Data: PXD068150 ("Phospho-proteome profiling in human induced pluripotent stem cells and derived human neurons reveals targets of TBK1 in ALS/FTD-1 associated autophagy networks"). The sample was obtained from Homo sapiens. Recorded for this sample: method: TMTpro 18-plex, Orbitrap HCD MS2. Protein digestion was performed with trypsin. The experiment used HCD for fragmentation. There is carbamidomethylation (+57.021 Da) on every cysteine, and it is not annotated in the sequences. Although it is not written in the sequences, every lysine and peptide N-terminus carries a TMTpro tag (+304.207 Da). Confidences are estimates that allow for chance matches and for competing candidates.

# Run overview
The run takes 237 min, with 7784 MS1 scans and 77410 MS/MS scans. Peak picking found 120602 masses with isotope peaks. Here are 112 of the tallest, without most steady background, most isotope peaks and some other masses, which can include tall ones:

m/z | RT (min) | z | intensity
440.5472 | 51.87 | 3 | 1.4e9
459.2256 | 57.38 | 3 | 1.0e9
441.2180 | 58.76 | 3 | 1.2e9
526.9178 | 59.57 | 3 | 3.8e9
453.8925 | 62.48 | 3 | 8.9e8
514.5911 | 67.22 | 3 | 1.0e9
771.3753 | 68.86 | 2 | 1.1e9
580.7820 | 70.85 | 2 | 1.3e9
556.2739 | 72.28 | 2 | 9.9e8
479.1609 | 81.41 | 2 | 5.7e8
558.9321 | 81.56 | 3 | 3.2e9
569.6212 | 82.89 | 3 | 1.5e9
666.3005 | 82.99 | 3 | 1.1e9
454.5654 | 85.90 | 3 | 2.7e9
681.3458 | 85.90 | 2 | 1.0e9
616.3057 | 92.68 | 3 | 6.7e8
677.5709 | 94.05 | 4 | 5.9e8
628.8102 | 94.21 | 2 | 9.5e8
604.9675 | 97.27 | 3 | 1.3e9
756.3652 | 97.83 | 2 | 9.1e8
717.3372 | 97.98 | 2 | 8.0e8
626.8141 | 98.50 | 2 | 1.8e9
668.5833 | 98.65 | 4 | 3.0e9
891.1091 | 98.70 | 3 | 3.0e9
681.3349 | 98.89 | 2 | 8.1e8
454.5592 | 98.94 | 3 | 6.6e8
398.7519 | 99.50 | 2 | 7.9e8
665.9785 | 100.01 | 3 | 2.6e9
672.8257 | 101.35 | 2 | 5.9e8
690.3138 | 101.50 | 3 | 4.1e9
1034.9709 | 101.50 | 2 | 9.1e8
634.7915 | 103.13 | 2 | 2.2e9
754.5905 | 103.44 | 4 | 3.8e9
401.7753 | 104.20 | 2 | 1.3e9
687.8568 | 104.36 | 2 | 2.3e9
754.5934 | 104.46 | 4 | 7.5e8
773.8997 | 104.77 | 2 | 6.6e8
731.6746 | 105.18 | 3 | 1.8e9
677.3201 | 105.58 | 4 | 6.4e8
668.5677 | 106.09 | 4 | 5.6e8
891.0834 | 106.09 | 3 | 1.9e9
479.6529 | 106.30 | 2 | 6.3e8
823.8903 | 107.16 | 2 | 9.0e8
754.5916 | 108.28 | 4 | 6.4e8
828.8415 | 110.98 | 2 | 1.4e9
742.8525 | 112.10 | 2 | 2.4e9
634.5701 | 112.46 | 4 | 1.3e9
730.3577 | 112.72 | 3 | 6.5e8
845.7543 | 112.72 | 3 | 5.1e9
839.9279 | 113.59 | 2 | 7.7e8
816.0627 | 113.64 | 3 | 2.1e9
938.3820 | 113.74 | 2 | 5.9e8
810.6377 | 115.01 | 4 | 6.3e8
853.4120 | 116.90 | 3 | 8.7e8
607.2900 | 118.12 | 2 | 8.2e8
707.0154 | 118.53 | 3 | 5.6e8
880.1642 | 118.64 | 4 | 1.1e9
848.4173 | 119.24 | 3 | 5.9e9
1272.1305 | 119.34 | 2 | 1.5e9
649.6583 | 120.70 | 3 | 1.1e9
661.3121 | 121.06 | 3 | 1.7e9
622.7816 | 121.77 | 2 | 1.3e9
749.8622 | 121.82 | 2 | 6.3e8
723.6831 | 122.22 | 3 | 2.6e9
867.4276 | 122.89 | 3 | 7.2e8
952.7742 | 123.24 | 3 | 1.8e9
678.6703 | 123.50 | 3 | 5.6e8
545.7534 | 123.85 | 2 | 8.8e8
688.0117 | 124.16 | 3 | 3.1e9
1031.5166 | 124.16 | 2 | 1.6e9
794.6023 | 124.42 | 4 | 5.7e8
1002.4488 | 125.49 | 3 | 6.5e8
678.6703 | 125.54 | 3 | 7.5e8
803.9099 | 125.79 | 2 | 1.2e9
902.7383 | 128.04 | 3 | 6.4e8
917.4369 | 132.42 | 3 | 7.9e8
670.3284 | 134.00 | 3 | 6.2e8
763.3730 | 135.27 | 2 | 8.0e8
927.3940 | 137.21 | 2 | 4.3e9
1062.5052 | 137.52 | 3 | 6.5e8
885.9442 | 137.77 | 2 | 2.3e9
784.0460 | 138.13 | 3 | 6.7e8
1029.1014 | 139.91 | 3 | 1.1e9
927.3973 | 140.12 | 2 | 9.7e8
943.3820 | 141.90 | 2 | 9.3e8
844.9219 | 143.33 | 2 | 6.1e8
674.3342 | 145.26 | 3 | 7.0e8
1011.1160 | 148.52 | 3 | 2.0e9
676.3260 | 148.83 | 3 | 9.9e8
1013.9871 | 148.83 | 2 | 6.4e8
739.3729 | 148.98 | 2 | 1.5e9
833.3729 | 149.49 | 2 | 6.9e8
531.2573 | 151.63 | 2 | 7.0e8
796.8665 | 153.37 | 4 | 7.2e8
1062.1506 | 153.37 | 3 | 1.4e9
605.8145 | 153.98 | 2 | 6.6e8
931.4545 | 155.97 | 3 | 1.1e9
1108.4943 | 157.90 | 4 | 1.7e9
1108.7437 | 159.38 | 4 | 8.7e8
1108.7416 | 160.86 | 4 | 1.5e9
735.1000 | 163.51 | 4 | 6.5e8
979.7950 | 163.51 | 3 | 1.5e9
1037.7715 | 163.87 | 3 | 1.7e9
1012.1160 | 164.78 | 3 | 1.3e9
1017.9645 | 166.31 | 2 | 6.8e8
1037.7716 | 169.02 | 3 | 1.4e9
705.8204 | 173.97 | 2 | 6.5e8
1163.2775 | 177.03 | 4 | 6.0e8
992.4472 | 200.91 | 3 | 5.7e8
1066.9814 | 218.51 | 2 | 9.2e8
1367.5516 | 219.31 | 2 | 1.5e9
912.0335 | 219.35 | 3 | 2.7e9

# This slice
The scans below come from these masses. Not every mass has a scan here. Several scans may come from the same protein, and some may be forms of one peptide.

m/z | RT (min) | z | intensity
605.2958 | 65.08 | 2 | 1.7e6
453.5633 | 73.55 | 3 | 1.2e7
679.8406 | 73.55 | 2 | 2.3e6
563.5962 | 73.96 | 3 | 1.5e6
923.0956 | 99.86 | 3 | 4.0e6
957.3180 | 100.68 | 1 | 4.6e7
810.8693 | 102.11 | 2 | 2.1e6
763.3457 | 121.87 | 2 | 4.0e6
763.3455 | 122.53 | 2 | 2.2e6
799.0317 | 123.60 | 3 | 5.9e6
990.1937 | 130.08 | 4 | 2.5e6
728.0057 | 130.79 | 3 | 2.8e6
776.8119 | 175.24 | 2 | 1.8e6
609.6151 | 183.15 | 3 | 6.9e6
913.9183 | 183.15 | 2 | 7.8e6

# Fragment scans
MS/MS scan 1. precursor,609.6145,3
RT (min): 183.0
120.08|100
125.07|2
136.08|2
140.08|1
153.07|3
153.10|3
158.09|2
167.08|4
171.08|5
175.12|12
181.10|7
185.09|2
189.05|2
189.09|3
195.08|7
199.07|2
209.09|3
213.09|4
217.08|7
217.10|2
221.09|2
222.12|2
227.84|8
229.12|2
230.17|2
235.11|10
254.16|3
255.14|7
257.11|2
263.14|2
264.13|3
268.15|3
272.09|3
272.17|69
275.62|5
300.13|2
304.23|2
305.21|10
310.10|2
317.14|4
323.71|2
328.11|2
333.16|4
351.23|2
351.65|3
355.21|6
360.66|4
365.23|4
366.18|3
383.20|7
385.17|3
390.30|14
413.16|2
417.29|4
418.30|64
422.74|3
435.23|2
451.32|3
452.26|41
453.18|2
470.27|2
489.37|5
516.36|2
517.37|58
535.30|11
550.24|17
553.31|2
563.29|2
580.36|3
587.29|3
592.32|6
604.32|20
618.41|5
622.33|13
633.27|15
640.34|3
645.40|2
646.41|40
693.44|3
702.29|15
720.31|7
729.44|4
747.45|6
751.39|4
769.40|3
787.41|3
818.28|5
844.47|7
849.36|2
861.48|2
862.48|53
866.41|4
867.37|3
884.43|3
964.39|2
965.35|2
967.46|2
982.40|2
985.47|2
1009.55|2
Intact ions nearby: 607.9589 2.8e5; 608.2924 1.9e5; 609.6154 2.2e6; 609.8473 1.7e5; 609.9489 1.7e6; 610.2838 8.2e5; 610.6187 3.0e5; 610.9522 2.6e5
Rank 1: LVETDFST(ph)PT(ph)PR
Estimated probability: 0.95
Competing matches: none
Marked peaks: 120.08: F immonium, 272.17: y2, 418.30: b1, 517.37: b2, 862.48: b5, 452.26: y4-H3PO4, 646.41: b3, 550.24: y4, 633.27: y5-H3PO4, 390.30: a1, 175.12: y1, 305.21: tag ion, 235.11: int. FS, 217.08: int. TD, 255.14: y2-NH3, 844.47: b5-H2O, 720.31: y6-H3PO4, 747.45: b4, 355.21: y3-H3PO4, 275.62: y4++, 818.28: y6, 489.37: a2, 618.41: a3, 729.44: b4-H2O, 317.14: y5-H3PO4++, 360.66: y6-H3PO4++, 254.16: y2-H2O, 867.37: y7-H3PO4, 189.09: int. TD-CO, 1009.55: b6, 965.35: y7, 158.09: y1-NH3, 217.10: int. FS-H2O, 229.12: int. VE, 982.40: y8-H3PO4, 199.07: int. TD-H2O, 453.18: y3

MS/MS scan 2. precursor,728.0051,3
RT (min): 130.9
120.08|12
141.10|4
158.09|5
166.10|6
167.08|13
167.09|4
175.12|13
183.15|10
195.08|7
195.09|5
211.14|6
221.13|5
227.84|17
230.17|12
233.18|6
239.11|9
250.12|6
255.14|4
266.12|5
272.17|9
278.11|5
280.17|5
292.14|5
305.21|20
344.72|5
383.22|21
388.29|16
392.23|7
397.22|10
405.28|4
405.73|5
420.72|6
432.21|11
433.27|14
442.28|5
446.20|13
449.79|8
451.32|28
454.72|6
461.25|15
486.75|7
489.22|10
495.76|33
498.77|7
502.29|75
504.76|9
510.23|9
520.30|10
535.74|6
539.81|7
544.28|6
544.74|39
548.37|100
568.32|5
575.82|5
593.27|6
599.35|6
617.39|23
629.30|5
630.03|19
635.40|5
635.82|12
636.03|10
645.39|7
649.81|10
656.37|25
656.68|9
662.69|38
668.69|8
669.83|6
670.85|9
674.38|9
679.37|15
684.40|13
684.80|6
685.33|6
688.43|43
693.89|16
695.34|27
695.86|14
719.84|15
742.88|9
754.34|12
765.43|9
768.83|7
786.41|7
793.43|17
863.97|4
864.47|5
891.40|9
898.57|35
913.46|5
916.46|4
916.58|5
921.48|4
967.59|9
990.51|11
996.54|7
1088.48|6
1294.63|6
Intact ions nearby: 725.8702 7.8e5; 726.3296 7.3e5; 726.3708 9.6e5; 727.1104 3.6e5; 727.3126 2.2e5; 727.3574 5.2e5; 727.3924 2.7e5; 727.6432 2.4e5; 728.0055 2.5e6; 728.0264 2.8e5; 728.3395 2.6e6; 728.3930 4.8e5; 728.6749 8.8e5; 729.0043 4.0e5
Rank 1: QS(ph)PGHQS(ph)PLAS(ph)PK
Estimated probability: 0.98
Competing matches: none
Marked peaks: 548.37: y2, 502.29: b2-H3PO4, 688.43: y4-H3PO4, 544.74: b7-H3PO4++, 898.57: y6-H3PO4, 451.32: y1, 695.34: parent-H3PO4+++, 656.37: b4-H3PO4, 617.39: y3-H3PO4, 305.21: tag ion, 793.43: b5-H3PO4, 461.25: b6-H3PO4++, 433.27: b1, 446.20: b5++, 754.34: b4, 183.15: int. PL-CO, 649.81: b9-H3PO4++, 397.22: b5-H3PO4++, 742.88: y11-H3PO4++, 891.40: b5, 510.23: b6++, 449.79: y6-H3PO4++, 996.54: y6, 498.77: y6++, 786.41: y4, 768.83: b11-H3PO4++, 593.27: b8-H3PO4++, 1088.48: b7-H3PO4, 211.14: int. PL, 599.35: b3-H3PO4, 685.33: b10-H3PO4++, 195.09: int. GH, 344.72: y4-H3PO4++, 292.14: int. PGH, 266.12: int. HQ, 167.09: int. GH-CO, 921.48: b6-H3PO4, 405.28: a1

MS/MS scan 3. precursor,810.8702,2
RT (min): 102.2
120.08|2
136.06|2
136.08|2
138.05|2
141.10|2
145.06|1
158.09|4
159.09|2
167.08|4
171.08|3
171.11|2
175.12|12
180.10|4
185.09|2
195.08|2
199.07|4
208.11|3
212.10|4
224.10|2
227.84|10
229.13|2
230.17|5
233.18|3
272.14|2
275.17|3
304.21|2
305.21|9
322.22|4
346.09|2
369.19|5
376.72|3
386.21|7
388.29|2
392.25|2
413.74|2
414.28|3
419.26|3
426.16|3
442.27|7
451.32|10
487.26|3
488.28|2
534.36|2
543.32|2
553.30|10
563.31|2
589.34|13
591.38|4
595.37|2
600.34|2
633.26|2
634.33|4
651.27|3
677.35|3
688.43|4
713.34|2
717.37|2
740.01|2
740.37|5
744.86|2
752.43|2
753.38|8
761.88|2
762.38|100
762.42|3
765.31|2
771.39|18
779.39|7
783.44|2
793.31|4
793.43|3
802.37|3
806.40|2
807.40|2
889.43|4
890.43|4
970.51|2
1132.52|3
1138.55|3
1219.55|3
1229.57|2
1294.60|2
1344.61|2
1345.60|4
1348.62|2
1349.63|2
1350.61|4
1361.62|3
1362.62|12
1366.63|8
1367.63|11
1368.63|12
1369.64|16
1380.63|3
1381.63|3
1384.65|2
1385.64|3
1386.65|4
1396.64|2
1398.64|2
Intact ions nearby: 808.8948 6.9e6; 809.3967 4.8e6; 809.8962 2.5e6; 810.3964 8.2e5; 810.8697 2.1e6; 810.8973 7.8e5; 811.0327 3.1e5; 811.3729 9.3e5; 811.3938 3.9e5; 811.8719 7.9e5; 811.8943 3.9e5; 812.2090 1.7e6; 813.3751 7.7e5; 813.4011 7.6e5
Rank 1: SGNNET(ph)FTPNR
Estimated probability: 0.90
Competing matches: none
Marked peaks: 175.12: y1, 305.21: tag ion, 386.21: y3, 369.19: y3-NH3, 158.09: y1-NH3, 634.33: y5, 890.43: b6-H3PO4 isotope, 889.43: b6-H3PO4, 677.35: b4, 487.26: y4, 717.37: y6-H3PO4, 761.88: parent-H3PO4++, 272.14: y2-NH3, 120.08: F immonium, 806.40: b5, 392.25: b1, 563.31: b3

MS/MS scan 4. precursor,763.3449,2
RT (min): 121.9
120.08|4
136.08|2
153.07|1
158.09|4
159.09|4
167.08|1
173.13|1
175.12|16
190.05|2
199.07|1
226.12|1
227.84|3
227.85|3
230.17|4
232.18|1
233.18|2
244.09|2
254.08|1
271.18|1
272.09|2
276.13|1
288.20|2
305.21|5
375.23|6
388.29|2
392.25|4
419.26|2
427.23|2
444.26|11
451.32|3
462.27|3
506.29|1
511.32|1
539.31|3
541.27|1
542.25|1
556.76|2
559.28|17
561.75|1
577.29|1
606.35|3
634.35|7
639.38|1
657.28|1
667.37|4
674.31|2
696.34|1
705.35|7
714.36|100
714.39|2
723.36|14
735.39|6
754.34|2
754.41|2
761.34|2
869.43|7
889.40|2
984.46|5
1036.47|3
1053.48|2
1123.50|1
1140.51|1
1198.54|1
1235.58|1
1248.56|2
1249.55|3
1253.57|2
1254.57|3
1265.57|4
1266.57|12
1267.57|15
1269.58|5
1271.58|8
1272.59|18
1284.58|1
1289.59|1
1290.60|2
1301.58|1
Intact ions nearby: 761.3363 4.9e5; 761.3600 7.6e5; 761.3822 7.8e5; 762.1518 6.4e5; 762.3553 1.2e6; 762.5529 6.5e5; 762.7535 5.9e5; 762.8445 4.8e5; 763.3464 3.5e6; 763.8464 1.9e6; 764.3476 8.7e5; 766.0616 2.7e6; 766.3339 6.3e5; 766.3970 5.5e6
Rank 1: SFQSDDS(ph)SLR
Estimated probability: 0.98
Competing matches: none
Marked peaks: 714.36: parent-H3PO4++, 559.28: y5-H3PO4, 175.12: y1, 444.26: y4-H3PO4, 869.43: b5, 375.23: y3, 305.21: tag ion, 984.46: b6, 120.08: F immonium, 392.25: b1, 667.37: b3, 158.09: y1-NH3, 539.31: b2, 1036.47: y9-H3PO4, 1053.48: b7-H3PO4, 288.20: y2, 889.40: y8-H3PO4, 761.34: y7-H3PO4, 754.41: b4, 754.34: parent-H2O++, 674.31: y6-H3PO4, 639.38: a3, 276.13: int. FQ, 271.18: y2-NH3, 511.32: a2, 1140.51: b8-H3PO4

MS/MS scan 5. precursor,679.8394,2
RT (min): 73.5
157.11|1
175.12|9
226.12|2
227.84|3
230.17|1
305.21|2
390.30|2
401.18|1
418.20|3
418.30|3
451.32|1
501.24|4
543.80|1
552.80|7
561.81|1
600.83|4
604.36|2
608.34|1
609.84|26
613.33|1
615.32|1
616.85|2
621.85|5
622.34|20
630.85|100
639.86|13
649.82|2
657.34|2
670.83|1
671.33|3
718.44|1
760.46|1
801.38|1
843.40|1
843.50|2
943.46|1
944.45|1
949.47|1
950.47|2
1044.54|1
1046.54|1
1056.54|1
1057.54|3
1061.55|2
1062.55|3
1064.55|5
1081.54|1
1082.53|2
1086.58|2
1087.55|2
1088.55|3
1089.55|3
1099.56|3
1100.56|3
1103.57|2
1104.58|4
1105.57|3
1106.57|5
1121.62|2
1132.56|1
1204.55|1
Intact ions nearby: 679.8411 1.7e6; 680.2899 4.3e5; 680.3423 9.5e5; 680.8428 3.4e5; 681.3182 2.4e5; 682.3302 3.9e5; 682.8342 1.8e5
Rank 1: IGERT(ph)NER
Estimated probability: 0.99
Competing matches: none
Marked peaks: 630.85: parent-H3PO4++, 175.12: y1, 501.24: y4-H3PO4, 418.20: y3, 418.30: b1, 671.33: parent-NH3++, 604.36: b3, 843.50: b5-H3PO4, 305.21: tag ion, 1086.58: b7-H3PO4, 390.30: a1, 657.34: y5-H3PO4, 843.40: y7-H3PO4, 401.18: y3-NH3, 543.80: b7-H3PO4++, 157.11: y1-H2O, 670.83: parent-H2O++, 760.46: b4

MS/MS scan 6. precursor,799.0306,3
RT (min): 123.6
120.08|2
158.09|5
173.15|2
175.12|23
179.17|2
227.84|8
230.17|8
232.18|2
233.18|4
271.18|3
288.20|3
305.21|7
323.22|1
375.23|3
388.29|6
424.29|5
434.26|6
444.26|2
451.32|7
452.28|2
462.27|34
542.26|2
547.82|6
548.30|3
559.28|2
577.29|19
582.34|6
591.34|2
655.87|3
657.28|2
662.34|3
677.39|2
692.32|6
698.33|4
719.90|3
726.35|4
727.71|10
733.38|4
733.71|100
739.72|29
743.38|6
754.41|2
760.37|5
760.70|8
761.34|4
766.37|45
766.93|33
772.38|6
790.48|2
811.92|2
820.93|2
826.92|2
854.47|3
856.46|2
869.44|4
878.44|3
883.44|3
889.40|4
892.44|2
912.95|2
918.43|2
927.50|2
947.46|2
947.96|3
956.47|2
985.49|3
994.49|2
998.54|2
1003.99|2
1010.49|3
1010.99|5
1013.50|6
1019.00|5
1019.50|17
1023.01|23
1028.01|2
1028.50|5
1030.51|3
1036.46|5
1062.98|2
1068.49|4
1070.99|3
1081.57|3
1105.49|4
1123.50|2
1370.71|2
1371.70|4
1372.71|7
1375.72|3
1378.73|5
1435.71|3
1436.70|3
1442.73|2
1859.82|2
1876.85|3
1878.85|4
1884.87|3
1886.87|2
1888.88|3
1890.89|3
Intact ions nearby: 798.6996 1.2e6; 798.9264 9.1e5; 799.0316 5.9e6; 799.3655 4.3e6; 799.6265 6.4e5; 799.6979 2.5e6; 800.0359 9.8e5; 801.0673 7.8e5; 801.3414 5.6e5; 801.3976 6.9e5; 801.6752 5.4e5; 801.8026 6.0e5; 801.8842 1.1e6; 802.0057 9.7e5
Relative to scan 4, this peptide measures about 869.39 Da heavier. Recurring here: that scan's y1, y2 and y3.
Rank 1: ENNKS(ph)FQS(ph)DDSSLR
Estimated probability: 0.99
Competing matches: none
Marked peaks: 766.37: parent-H3PO4+++, 462.27: y4, 175.12: y1, 577.29: y5, 305.21: tag ion, 547.82: b4++, 692.32: y6, 434.26: b1, 582.34: b5-H3PO4++, 760.37: b7-NH3++, 1036.46: y9-H3PO4, 158.09: y1-NH3, 889.40: y8-H3PO4, 761.34: y7-H3PO4, 548.30: b2, 271.18: y2-NH3, 375.23: y3, 662.34: b3, 288.20: y2, 655.87: b6-H3PO4++, 719.90: b7-H3PO4++, 559.28: y5-H2O, 918.43: b10-H3PO4++, 444.26: y4-H2O, 120.08: F immonium

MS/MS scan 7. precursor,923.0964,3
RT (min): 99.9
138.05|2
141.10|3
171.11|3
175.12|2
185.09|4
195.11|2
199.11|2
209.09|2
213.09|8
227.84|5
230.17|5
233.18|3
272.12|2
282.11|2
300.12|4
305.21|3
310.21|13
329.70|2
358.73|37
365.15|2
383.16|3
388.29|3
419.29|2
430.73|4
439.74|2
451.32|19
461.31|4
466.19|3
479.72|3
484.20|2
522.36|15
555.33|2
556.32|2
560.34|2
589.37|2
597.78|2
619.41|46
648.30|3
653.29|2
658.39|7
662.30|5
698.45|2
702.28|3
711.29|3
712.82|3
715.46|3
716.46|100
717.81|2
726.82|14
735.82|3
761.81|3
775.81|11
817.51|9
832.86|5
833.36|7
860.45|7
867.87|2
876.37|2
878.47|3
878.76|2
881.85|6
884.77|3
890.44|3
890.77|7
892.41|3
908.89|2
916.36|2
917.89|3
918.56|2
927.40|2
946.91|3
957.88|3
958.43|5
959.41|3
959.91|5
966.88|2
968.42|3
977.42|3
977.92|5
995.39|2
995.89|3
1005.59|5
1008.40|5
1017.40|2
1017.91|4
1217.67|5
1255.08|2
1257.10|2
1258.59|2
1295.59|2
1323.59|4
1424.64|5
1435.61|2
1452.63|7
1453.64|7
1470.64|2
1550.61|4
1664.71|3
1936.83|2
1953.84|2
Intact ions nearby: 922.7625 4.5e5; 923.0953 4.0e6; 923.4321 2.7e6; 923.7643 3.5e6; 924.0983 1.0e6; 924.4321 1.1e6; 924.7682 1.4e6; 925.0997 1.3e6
Rank 1: RQS(ph)SDSCSEEPDSTTPPAK
Estimated probability: 0.95
Competing matches: none
Marked peaks: 716.46: y4, 619.41: y3, 358.73: y4++, 451.32: y1, 522.36: y2, 726.82: b10-H3PO4++, 310.21: y3++, 775.81: b10++, 817.51: y5, 213.09: int. PD, 860.45: b5-H3PO4, 1453.64: b10-H3PO4 isotope, 658.39: b3-H3PO4, 833.36: b12-H3PO4++ isotope, 1452.63: b10-H3PO4, 890.77: parent-H3PO4+++ isotope, 881.85: b12++, 832.86: b12-H3PO4++, 662.30: b9-H3PO4++, 1217.67: y9, 1005.59: y7, 977.92: b15-H3PO4++ isotope, 958.43: b5, 430.73: b5-H3PO4++, 300.12: int. PDS, 1550.61: b10, 185.09: int. PD-CO, 461.31: b1, 1017.91: b15-NH3++, 1323.59: b9-H3PO4, 305.21: tag ion, 711.29: b9++, 702.28: b9-H2O++, 890.44: parent-H3PO4+++, 977.42: b15-H3PO4++, 479.72: b5++, 1664.71: b12-H3PO4, 171.11: int. TP-CO, 918.56: y6, 876.37: b13-H3PO4++, 282.11: int. PDS-H2O, 329.70: b3-H3PO4++, 1017.40: b15-H2O++, 195.11: int. PP, 589.37: b2, 966.88: b14-H2O++, 916.36: b13-H2O++, 698.45: y4-H2O, 199.11: int. TP, 1953.84: b15-H3PO4, 597.78: b8-H3PO4++

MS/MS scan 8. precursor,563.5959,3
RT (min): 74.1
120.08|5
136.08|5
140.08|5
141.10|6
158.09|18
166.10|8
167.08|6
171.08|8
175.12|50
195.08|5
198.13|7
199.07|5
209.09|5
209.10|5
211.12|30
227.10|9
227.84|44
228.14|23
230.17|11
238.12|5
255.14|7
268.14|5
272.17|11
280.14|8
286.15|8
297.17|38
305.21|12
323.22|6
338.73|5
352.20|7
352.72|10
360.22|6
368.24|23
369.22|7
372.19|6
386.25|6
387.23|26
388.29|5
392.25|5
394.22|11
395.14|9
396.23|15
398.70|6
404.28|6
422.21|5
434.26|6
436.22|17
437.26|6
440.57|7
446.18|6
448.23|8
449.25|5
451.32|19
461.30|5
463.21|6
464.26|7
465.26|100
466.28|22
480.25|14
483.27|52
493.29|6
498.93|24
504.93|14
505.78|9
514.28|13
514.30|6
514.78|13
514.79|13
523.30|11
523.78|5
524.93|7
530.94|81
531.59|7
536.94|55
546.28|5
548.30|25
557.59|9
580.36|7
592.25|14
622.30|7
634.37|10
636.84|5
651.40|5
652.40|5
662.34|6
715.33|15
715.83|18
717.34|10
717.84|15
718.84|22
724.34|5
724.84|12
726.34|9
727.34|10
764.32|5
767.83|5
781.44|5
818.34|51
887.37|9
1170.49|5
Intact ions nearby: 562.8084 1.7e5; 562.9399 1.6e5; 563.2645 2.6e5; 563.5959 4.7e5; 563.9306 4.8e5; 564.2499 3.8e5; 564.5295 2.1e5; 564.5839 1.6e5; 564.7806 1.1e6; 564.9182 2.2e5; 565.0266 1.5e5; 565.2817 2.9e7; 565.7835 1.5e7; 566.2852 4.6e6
Rank 1: VGSRS(ph)PEECQR
Estimated probability: 0.98
Competing matches: none
Marked peaks: 530.94: parent-H3PO4+++, 818.34: y6, 175.12: y1, 387.23: b5-H3PO4++, 158.09: y1-NH3, 436.22: b5++, 592.25: y4, 305.21: tag ion, 352.72: b4++, 557.59: parent-H2O+++, 887.37: y7-H3PO4, 286.15: y2-NH3, 463.21: y3, 404.28: b1, 446.18: y3-NH3, 461.30: b2

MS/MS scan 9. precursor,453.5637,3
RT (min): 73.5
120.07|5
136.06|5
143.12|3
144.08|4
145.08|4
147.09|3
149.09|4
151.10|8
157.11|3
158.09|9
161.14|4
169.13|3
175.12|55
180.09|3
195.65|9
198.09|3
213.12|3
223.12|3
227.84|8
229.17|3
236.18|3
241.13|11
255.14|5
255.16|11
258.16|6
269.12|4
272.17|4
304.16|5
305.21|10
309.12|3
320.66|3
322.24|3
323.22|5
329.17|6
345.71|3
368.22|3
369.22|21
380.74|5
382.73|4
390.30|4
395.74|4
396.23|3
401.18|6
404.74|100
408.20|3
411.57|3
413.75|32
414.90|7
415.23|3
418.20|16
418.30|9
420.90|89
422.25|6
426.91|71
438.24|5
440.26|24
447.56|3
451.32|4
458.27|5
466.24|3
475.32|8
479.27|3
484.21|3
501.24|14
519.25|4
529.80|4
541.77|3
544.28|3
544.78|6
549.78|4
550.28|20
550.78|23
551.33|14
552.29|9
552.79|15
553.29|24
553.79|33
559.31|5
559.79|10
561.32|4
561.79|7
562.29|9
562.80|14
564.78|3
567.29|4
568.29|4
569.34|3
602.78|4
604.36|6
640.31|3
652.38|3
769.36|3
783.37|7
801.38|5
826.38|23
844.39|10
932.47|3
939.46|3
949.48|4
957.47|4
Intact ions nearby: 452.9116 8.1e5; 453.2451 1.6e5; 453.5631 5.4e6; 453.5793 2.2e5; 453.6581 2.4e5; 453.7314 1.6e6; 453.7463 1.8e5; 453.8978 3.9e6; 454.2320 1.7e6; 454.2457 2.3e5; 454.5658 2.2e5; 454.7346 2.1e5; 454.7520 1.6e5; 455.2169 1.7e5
Same neutral mass as scan 5, in a different charge state and at about the same time. The peaks in common include scan 5's b1, b3, y1 and y3.
Rank 1: IGERT(ph)NER
Estimated probability: 0.99
Competing matches: none
Marked peaks: 420.90: parent-H3PO4+++, 175.12: y1, 418.20: y3, 501.24: y4-H3PO4, 305.21: tag ion, 158.09: y1-NH3, 418.30: b1, 475.32: b2, 329.17: y5-H3PO4++, 422.25: b5-H3PO4++, 401.18: y3-NH3, 604.36: b3, 380.74: b4++, 304.16: y2, 390.30: a1, 479.27: b6-H3PO4++, 447.56: parent-H2O+++, 157.11: y1-H2O

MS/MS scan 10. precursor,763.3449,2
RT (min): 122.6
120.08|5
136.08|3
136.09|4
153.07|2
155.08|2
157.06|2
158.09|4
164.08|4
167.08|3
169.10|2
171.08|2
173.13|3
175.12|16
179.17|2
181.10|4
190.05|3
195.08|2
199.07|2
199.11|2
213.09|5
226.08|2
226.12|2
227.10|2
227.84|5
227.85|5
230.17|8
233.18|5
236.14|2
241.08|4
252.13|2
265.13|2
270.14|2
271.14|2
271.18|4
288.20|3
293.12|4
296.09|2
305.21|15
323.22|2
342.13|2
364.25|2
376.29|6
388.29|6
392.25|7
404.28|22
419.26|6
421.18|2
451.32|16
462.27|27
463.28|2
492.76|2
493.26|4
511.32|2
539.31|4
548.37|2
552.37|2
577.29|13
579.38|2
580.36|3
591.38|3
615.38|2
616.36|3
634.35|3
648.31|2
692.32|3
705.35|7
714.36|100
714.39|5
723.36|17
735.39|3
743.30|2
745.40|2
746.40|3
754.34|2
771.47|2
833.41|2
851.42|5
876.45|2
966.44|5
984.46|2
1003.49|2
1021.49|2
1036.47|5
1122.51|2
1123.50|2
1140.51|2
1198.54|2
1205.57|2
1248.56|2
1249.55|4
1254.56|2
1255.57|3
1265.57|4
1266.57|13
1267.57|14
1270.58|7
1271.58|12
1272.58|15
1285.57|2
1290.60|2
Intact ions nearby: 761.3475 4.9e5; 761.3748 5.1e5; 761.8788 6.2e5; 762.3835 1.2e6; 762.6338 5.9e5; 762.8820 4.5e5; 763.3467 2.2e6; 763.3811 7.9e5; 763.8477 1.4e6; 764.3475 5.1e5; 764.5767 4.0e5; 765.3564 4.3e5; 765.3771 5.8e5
Same precursor as scan 4. A modification may sit on another residue here, which would move the fragments between the two sites. Shared peaks include scan 4's b1, b2, y1 and y2.
Rank 1: SFQS(ph)DDSSLR
Estimated probability: 0.99
Competing matches: none
Marked peaks: 714.36: parent-H3PO4++, 462.27: y4, 175.12: y1, 305.21: tag ion, 577.29: y5, 392.25: b1, 120.08: F immonium, 966.44: b6-H3PO4, 851.42: b5-H3PO4, 1036.47: y9-H3PO4, 158.09: y1-NH3, 539.31: b2, 271.18: y2-NH3, 692.32: y6, 288.20: y2, 364.25: a1, 754.34: parent-H2O++, 511.32: a2, 1140.51: b8-H3PO4

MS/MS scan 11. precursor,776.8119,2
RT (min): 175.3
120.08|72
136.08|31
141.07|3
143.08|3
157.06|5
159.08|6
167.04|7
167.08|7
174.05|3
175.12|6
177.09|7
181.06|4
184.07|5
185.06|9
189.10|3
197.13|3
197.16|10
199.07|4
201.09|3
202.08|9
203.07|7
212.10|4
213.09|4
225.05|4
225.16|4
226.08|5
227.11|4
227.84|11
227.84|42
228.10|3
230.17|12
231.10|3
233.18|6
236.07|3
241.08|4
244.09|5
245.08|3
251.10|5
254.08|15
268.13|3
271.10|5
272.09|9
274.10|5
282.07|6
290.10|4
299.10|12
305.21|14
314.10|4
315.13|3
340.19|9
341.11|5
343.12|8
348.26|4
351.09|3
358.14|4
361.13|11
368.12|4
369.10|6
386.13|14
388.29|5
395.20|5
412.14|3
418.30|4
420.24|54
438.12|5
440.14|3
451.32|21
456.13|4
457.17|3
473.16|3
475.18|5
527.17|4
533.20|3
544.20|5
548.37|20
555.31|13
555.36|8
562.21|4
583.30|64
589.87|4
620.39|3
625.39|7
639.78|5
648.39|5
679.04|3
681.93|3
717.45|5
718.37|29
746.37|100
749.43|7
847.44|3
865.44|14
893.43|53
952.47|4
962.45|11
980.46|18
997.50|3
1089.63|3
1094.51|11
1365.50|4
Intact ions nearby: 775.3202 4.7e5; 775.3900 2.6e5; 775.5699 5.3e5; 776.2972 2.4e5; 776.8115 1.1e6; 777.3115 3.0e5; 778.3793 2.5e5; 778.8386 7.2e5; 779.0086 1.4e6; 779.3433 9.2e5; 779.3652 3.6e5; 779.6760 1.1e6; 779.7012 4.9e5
Rank 1: DYYFSNS(ph)DSA
Estimated probability: 0.98
Competing matches: none
Marked peaks: 746.37: b3, 120.08: F immonium, 583.30: b2, 420.24: b1, 893.43: b4, 136.08: Y immonium, 718.37: a3, 980.46: b5, 305.21: tag ion, 865.44: a4, 555.31: a2, 361.13: y4-H3PO4, 1094.51: b6, 962.45: b5-H2O, 185.06: int. DS-H2O, 202.08: int. SN, 203.07: int. DS, 177.09: y2, 159.08: y2-H2O, 274.10: y3-H2O, 475.18: y5-H3PO4, 184.07: int. SN-H2O, 562.21: y6-H3PO4, 952.47: a5

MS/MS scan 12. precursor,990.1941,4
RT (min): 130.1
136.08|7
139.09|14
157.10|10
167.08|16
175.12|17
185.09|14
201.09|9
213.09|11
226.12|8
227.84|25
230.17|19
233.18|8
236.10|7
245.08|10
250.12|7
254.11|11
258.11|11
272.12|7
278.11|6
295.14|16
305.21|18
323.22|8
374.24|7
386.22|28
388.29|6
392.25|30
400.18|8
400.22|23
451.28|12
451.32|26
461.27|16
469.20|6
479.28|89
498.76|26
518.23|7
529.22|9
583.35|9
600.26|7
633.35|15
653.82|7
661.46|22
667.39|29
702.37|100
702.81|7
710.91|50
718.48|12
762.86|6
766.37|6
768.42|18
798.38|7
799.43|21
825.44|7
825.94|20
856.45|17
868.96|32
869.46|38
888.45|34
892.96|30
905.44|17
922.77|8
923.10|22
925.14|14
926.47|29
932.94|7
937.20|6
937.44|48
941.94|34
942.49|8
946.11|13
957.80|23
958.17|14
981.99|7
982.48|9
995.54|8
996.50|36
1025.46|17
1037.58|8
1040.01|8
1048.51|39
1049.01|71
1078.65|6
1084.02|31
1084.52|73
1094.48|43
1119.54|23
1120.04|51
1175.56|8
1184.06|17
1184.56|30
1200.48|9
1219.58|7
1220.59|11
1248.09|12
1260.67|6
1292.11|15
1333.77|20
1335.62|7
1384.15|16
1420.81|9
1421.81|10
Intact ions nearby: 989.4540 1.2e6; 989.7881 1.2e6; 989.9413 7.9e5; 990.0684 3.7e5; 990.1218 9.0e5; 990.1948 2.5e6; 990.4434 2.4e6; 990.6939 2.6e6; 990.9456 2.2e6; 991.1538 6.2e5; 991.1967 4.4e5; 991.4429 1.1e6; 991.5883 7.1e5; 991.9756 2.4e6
Rank 1: SSPGS(ph)PQS(ph)PSSGAEAADEDSNDSPASSSSRPLK
Estimated probability: 0.95
Competing matches: none
Marked peaks: 702.37: b5-H3PO4, 479.28: b2, 1084.52: y18++ isotope, 1049.01: y17++ isotope, 1120.04: y19++ isotope, 710.91: y11++, 1094.48: b8-H3PO4, 1048.51: y17++, 869.46: y14++ isotope, 868.96: y14++, 1084.02: y18++, 1184.56: y20++ isotope, 392.25: b1, 667.39: y10++, 926.47: y15++, 451.32: y1, 1119.54: y19++, 923.10: y25+++ isotope, 661.46: y3, 799.43: b6-H3PO4, 1333.77: y10, 768.42: y12++, 305.21: tag ion, 1025.46: b7, 1184.06: y20++, 167.08: int. SP-H2O, 461.27: b2-H2O, 633.35: b4, 185.09: int. SP, 1248.09: y22++, 451.28: a2, 258.11: int. GAE, 254.11: int. PSS-H2O, 245.08: int. DE, 1421.81: y11 isotope, 157.10: int. SP-CO, 1420.81: y11, 982.48: y16-NH3++, 201.09: int. AE, 529.22: int. PSSGAE, 583.35: y8++, 400.18: int. PSSGA, 226.12: int. PQ, 922.77: y25+++, 981.99: y16-H2O++, 1219.58: y21++, 272.12: int. PSS, 825.44: y13++, 1078.65: y7

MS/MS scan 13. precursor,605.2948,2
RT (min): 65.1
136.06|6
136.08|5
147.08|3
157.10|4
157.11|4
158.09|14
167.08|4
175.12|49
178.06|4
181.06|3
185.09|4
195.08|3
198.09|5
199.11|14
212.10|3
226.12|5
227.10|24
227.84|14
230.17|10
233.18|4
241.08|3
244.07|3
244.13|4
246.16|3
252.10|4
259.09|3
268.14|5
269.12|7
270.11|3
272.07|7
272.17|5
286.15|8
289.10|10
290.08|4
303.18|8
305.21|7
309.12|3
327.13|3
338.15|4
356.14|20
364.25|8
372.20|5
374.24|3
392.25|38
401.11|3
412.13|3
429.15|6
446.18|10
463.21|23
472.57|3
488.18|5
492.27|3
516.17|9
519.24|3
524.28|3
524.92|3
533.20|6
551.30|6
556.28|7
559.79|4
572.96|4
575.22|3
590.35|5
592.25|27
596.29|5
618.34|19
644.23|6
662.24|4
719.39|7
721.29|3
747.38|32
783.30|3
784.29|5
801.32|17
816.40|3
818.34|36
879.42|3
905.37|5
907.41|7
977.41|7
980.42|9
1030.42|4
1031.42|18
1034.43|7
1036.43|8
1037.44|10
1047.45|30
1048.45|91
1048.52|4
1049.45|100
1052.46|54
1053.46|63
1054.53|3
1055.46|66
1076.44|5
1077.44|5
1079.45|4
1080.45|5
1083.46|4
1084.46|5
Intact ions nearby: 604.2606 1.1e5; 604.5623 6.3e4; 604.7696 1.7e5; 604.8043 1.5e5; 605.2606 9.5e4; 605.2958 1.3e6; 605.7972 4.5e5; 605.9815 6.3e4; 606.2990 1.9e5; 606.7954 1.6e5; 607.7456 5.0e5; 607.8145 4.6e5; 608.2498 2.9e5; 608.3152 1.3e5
Compared with scan 8, this peptide measures about 479.19 Da lighter. The peaks in common include scan 8's y1, y3, y4 and y6.
Rank 1: SPEECQR
Estimated probability: 0.99
Competing matches: none
Marked peaks: 175.12: y1, 392.25: b1, 818.34: y6, 747.38: b4, 592.25: y4, 463.21: y3, 356.14: int. PEE, 618.34: b3, 801.32: y6-NH3, 158.09: y1-NH3, 446.18: y3-NH3, 516.17: int. PEEC, 286.15: y2-NH3, 364.25: a1, 303.18: y2, 907.41: b5, 305.21: tag ion, 719.39: a4, 644.23: int. PEECQ, 590.35: a3, 596.29: parent-H2O++, 157.11: y1-H2O, 575.22: y4-NH3, 879.42: a5, 721.29: y5

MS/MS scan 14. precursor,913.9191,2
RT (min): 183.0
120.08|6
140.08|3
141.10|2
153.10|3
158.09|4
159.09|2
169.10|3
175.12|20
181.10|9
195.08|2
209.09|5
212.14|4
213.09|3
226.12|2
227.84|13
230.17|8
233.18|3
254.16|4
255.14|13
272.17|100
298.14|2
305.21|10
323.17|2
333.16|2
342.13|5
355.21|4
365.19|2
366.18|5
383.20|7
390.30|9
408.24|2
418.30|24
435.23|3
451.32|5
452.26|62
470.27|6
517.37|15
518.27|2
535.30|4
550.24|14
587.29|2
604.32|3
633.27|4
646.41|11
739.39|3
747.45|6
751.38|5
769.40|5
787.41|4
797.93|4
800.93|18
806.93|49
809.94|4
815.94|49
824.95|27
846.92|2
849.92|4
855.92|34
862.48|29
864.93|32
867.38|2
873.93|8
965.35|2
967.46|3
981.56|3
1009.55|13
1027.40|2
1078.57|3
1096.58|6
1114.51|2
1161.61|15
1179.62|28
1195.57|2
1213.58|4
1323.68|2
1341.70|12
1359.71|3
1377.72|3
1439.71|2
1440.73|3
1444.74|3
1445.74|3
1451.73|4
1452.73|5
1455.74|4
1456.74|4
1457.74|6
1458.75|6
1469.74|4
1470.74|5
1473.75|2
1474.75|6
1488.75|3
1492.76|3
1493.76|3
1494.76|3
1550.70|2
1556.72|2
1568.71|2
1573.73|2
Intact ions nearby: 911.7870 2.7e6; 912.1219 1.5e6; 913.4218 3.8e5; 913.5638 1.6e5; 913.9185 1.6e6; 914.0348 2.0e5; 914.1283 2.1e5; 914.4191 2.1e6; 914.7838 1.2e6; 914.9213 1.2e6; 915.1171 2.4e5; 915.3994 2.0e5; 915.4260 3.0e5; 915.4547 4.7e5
The same neutral mass as scan 1, in a different charge state and at about the same time. Recurring here: scan 1's b3, b4, b5, b6, y1, y2, y4 and y7.
Rank 1: LVETDFST(ph)PT(ph)PR
Estimated probability: 0.99
Competing matches: none
Marked peaks: 272.17: y2, 452.26: y4-H3PO4, 864.93: parent-H3PO4++, 862.48: b5, 1179.62: b8-H3PO4, 418.30: b1, 175.12: y1, 517.37: b2, 550.24: y4, 255.14: y2-NH3, 1009.55: b6, 646.41: b3, 305.21: tag ion, 390.30: a1, 1096.58: b7, 120.08: F immonium, 747.45: b4, 254.16: y2-H2O, 633.27: y5-H3PO4, 158.09: y1-NH3, 355.21: y3-H3PO4, 981.56: a6, 1078.57: b7-H2O, 867.38: y7-H3PO4, 965.35: y7

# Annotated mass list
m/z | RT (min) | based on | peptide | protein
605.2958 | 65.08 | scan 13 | SPEECQR | MIS18BP1
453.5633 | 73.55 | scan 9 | IGERT(ph)NER | MIS18BP1
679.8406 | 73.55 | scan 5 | IGERT(ph)NER | MIS18BP1
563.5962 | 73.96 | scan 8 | VGSRS(ph)PEECQR | MIS18BP1
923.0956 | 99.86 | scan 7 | RQS(ph)SDSCSEEPDSTTPPAK | ZNF687
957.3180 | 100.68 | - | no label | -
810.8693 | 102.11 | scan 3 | SGNNET(ph)FTPNR | MIS18BP1
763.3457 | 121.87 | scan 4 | SFQSDDS(ph)SLR | MIS18BP1
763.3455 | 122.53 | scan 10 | SFQS(ph)DDSSLR | MIS18BP1
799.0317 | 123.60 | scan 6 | ENNKS(ph)FQS(ph)DDSSLR | MIS18BP1
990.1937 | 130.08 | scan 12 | SSPGS(ph)PQS(ph)PSSGAEAADEDSNDSPASSSSRPLK | ZNF687
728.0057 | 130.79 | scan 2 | QS(ph)PGHQS(ph)PLAS(ph)PK | ZNF687
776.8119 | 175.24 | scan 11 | DYYFSNS(ph)DSA | MIS18BP1
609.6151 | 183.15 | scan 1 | LVETDFST(ph)PT(ph)PR | MIS18BP1
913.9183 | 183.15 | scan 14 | LVETDFST(ph)PT(ph)PR | MIS18BP1

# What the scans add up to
- Scans 1, 3, 4, 5, 6, 8, 9, 10, 11, 13 and 14: 8 peptides of Mis18-binding protein 1 (MIS18BP1, Q6P0N0). These scans cover residues 142-152, 168-181, 599-606, 910-920, 1080-1091 and 1123-1132 of its 1132 residues.
- Scans 2, 7 and 12: 3 peptides of Zinc finger protein 687 (ZNF687, Q8N1G0). These scans cover residues 265-277, 297-329 and 1080-1098 of its 1237 residues.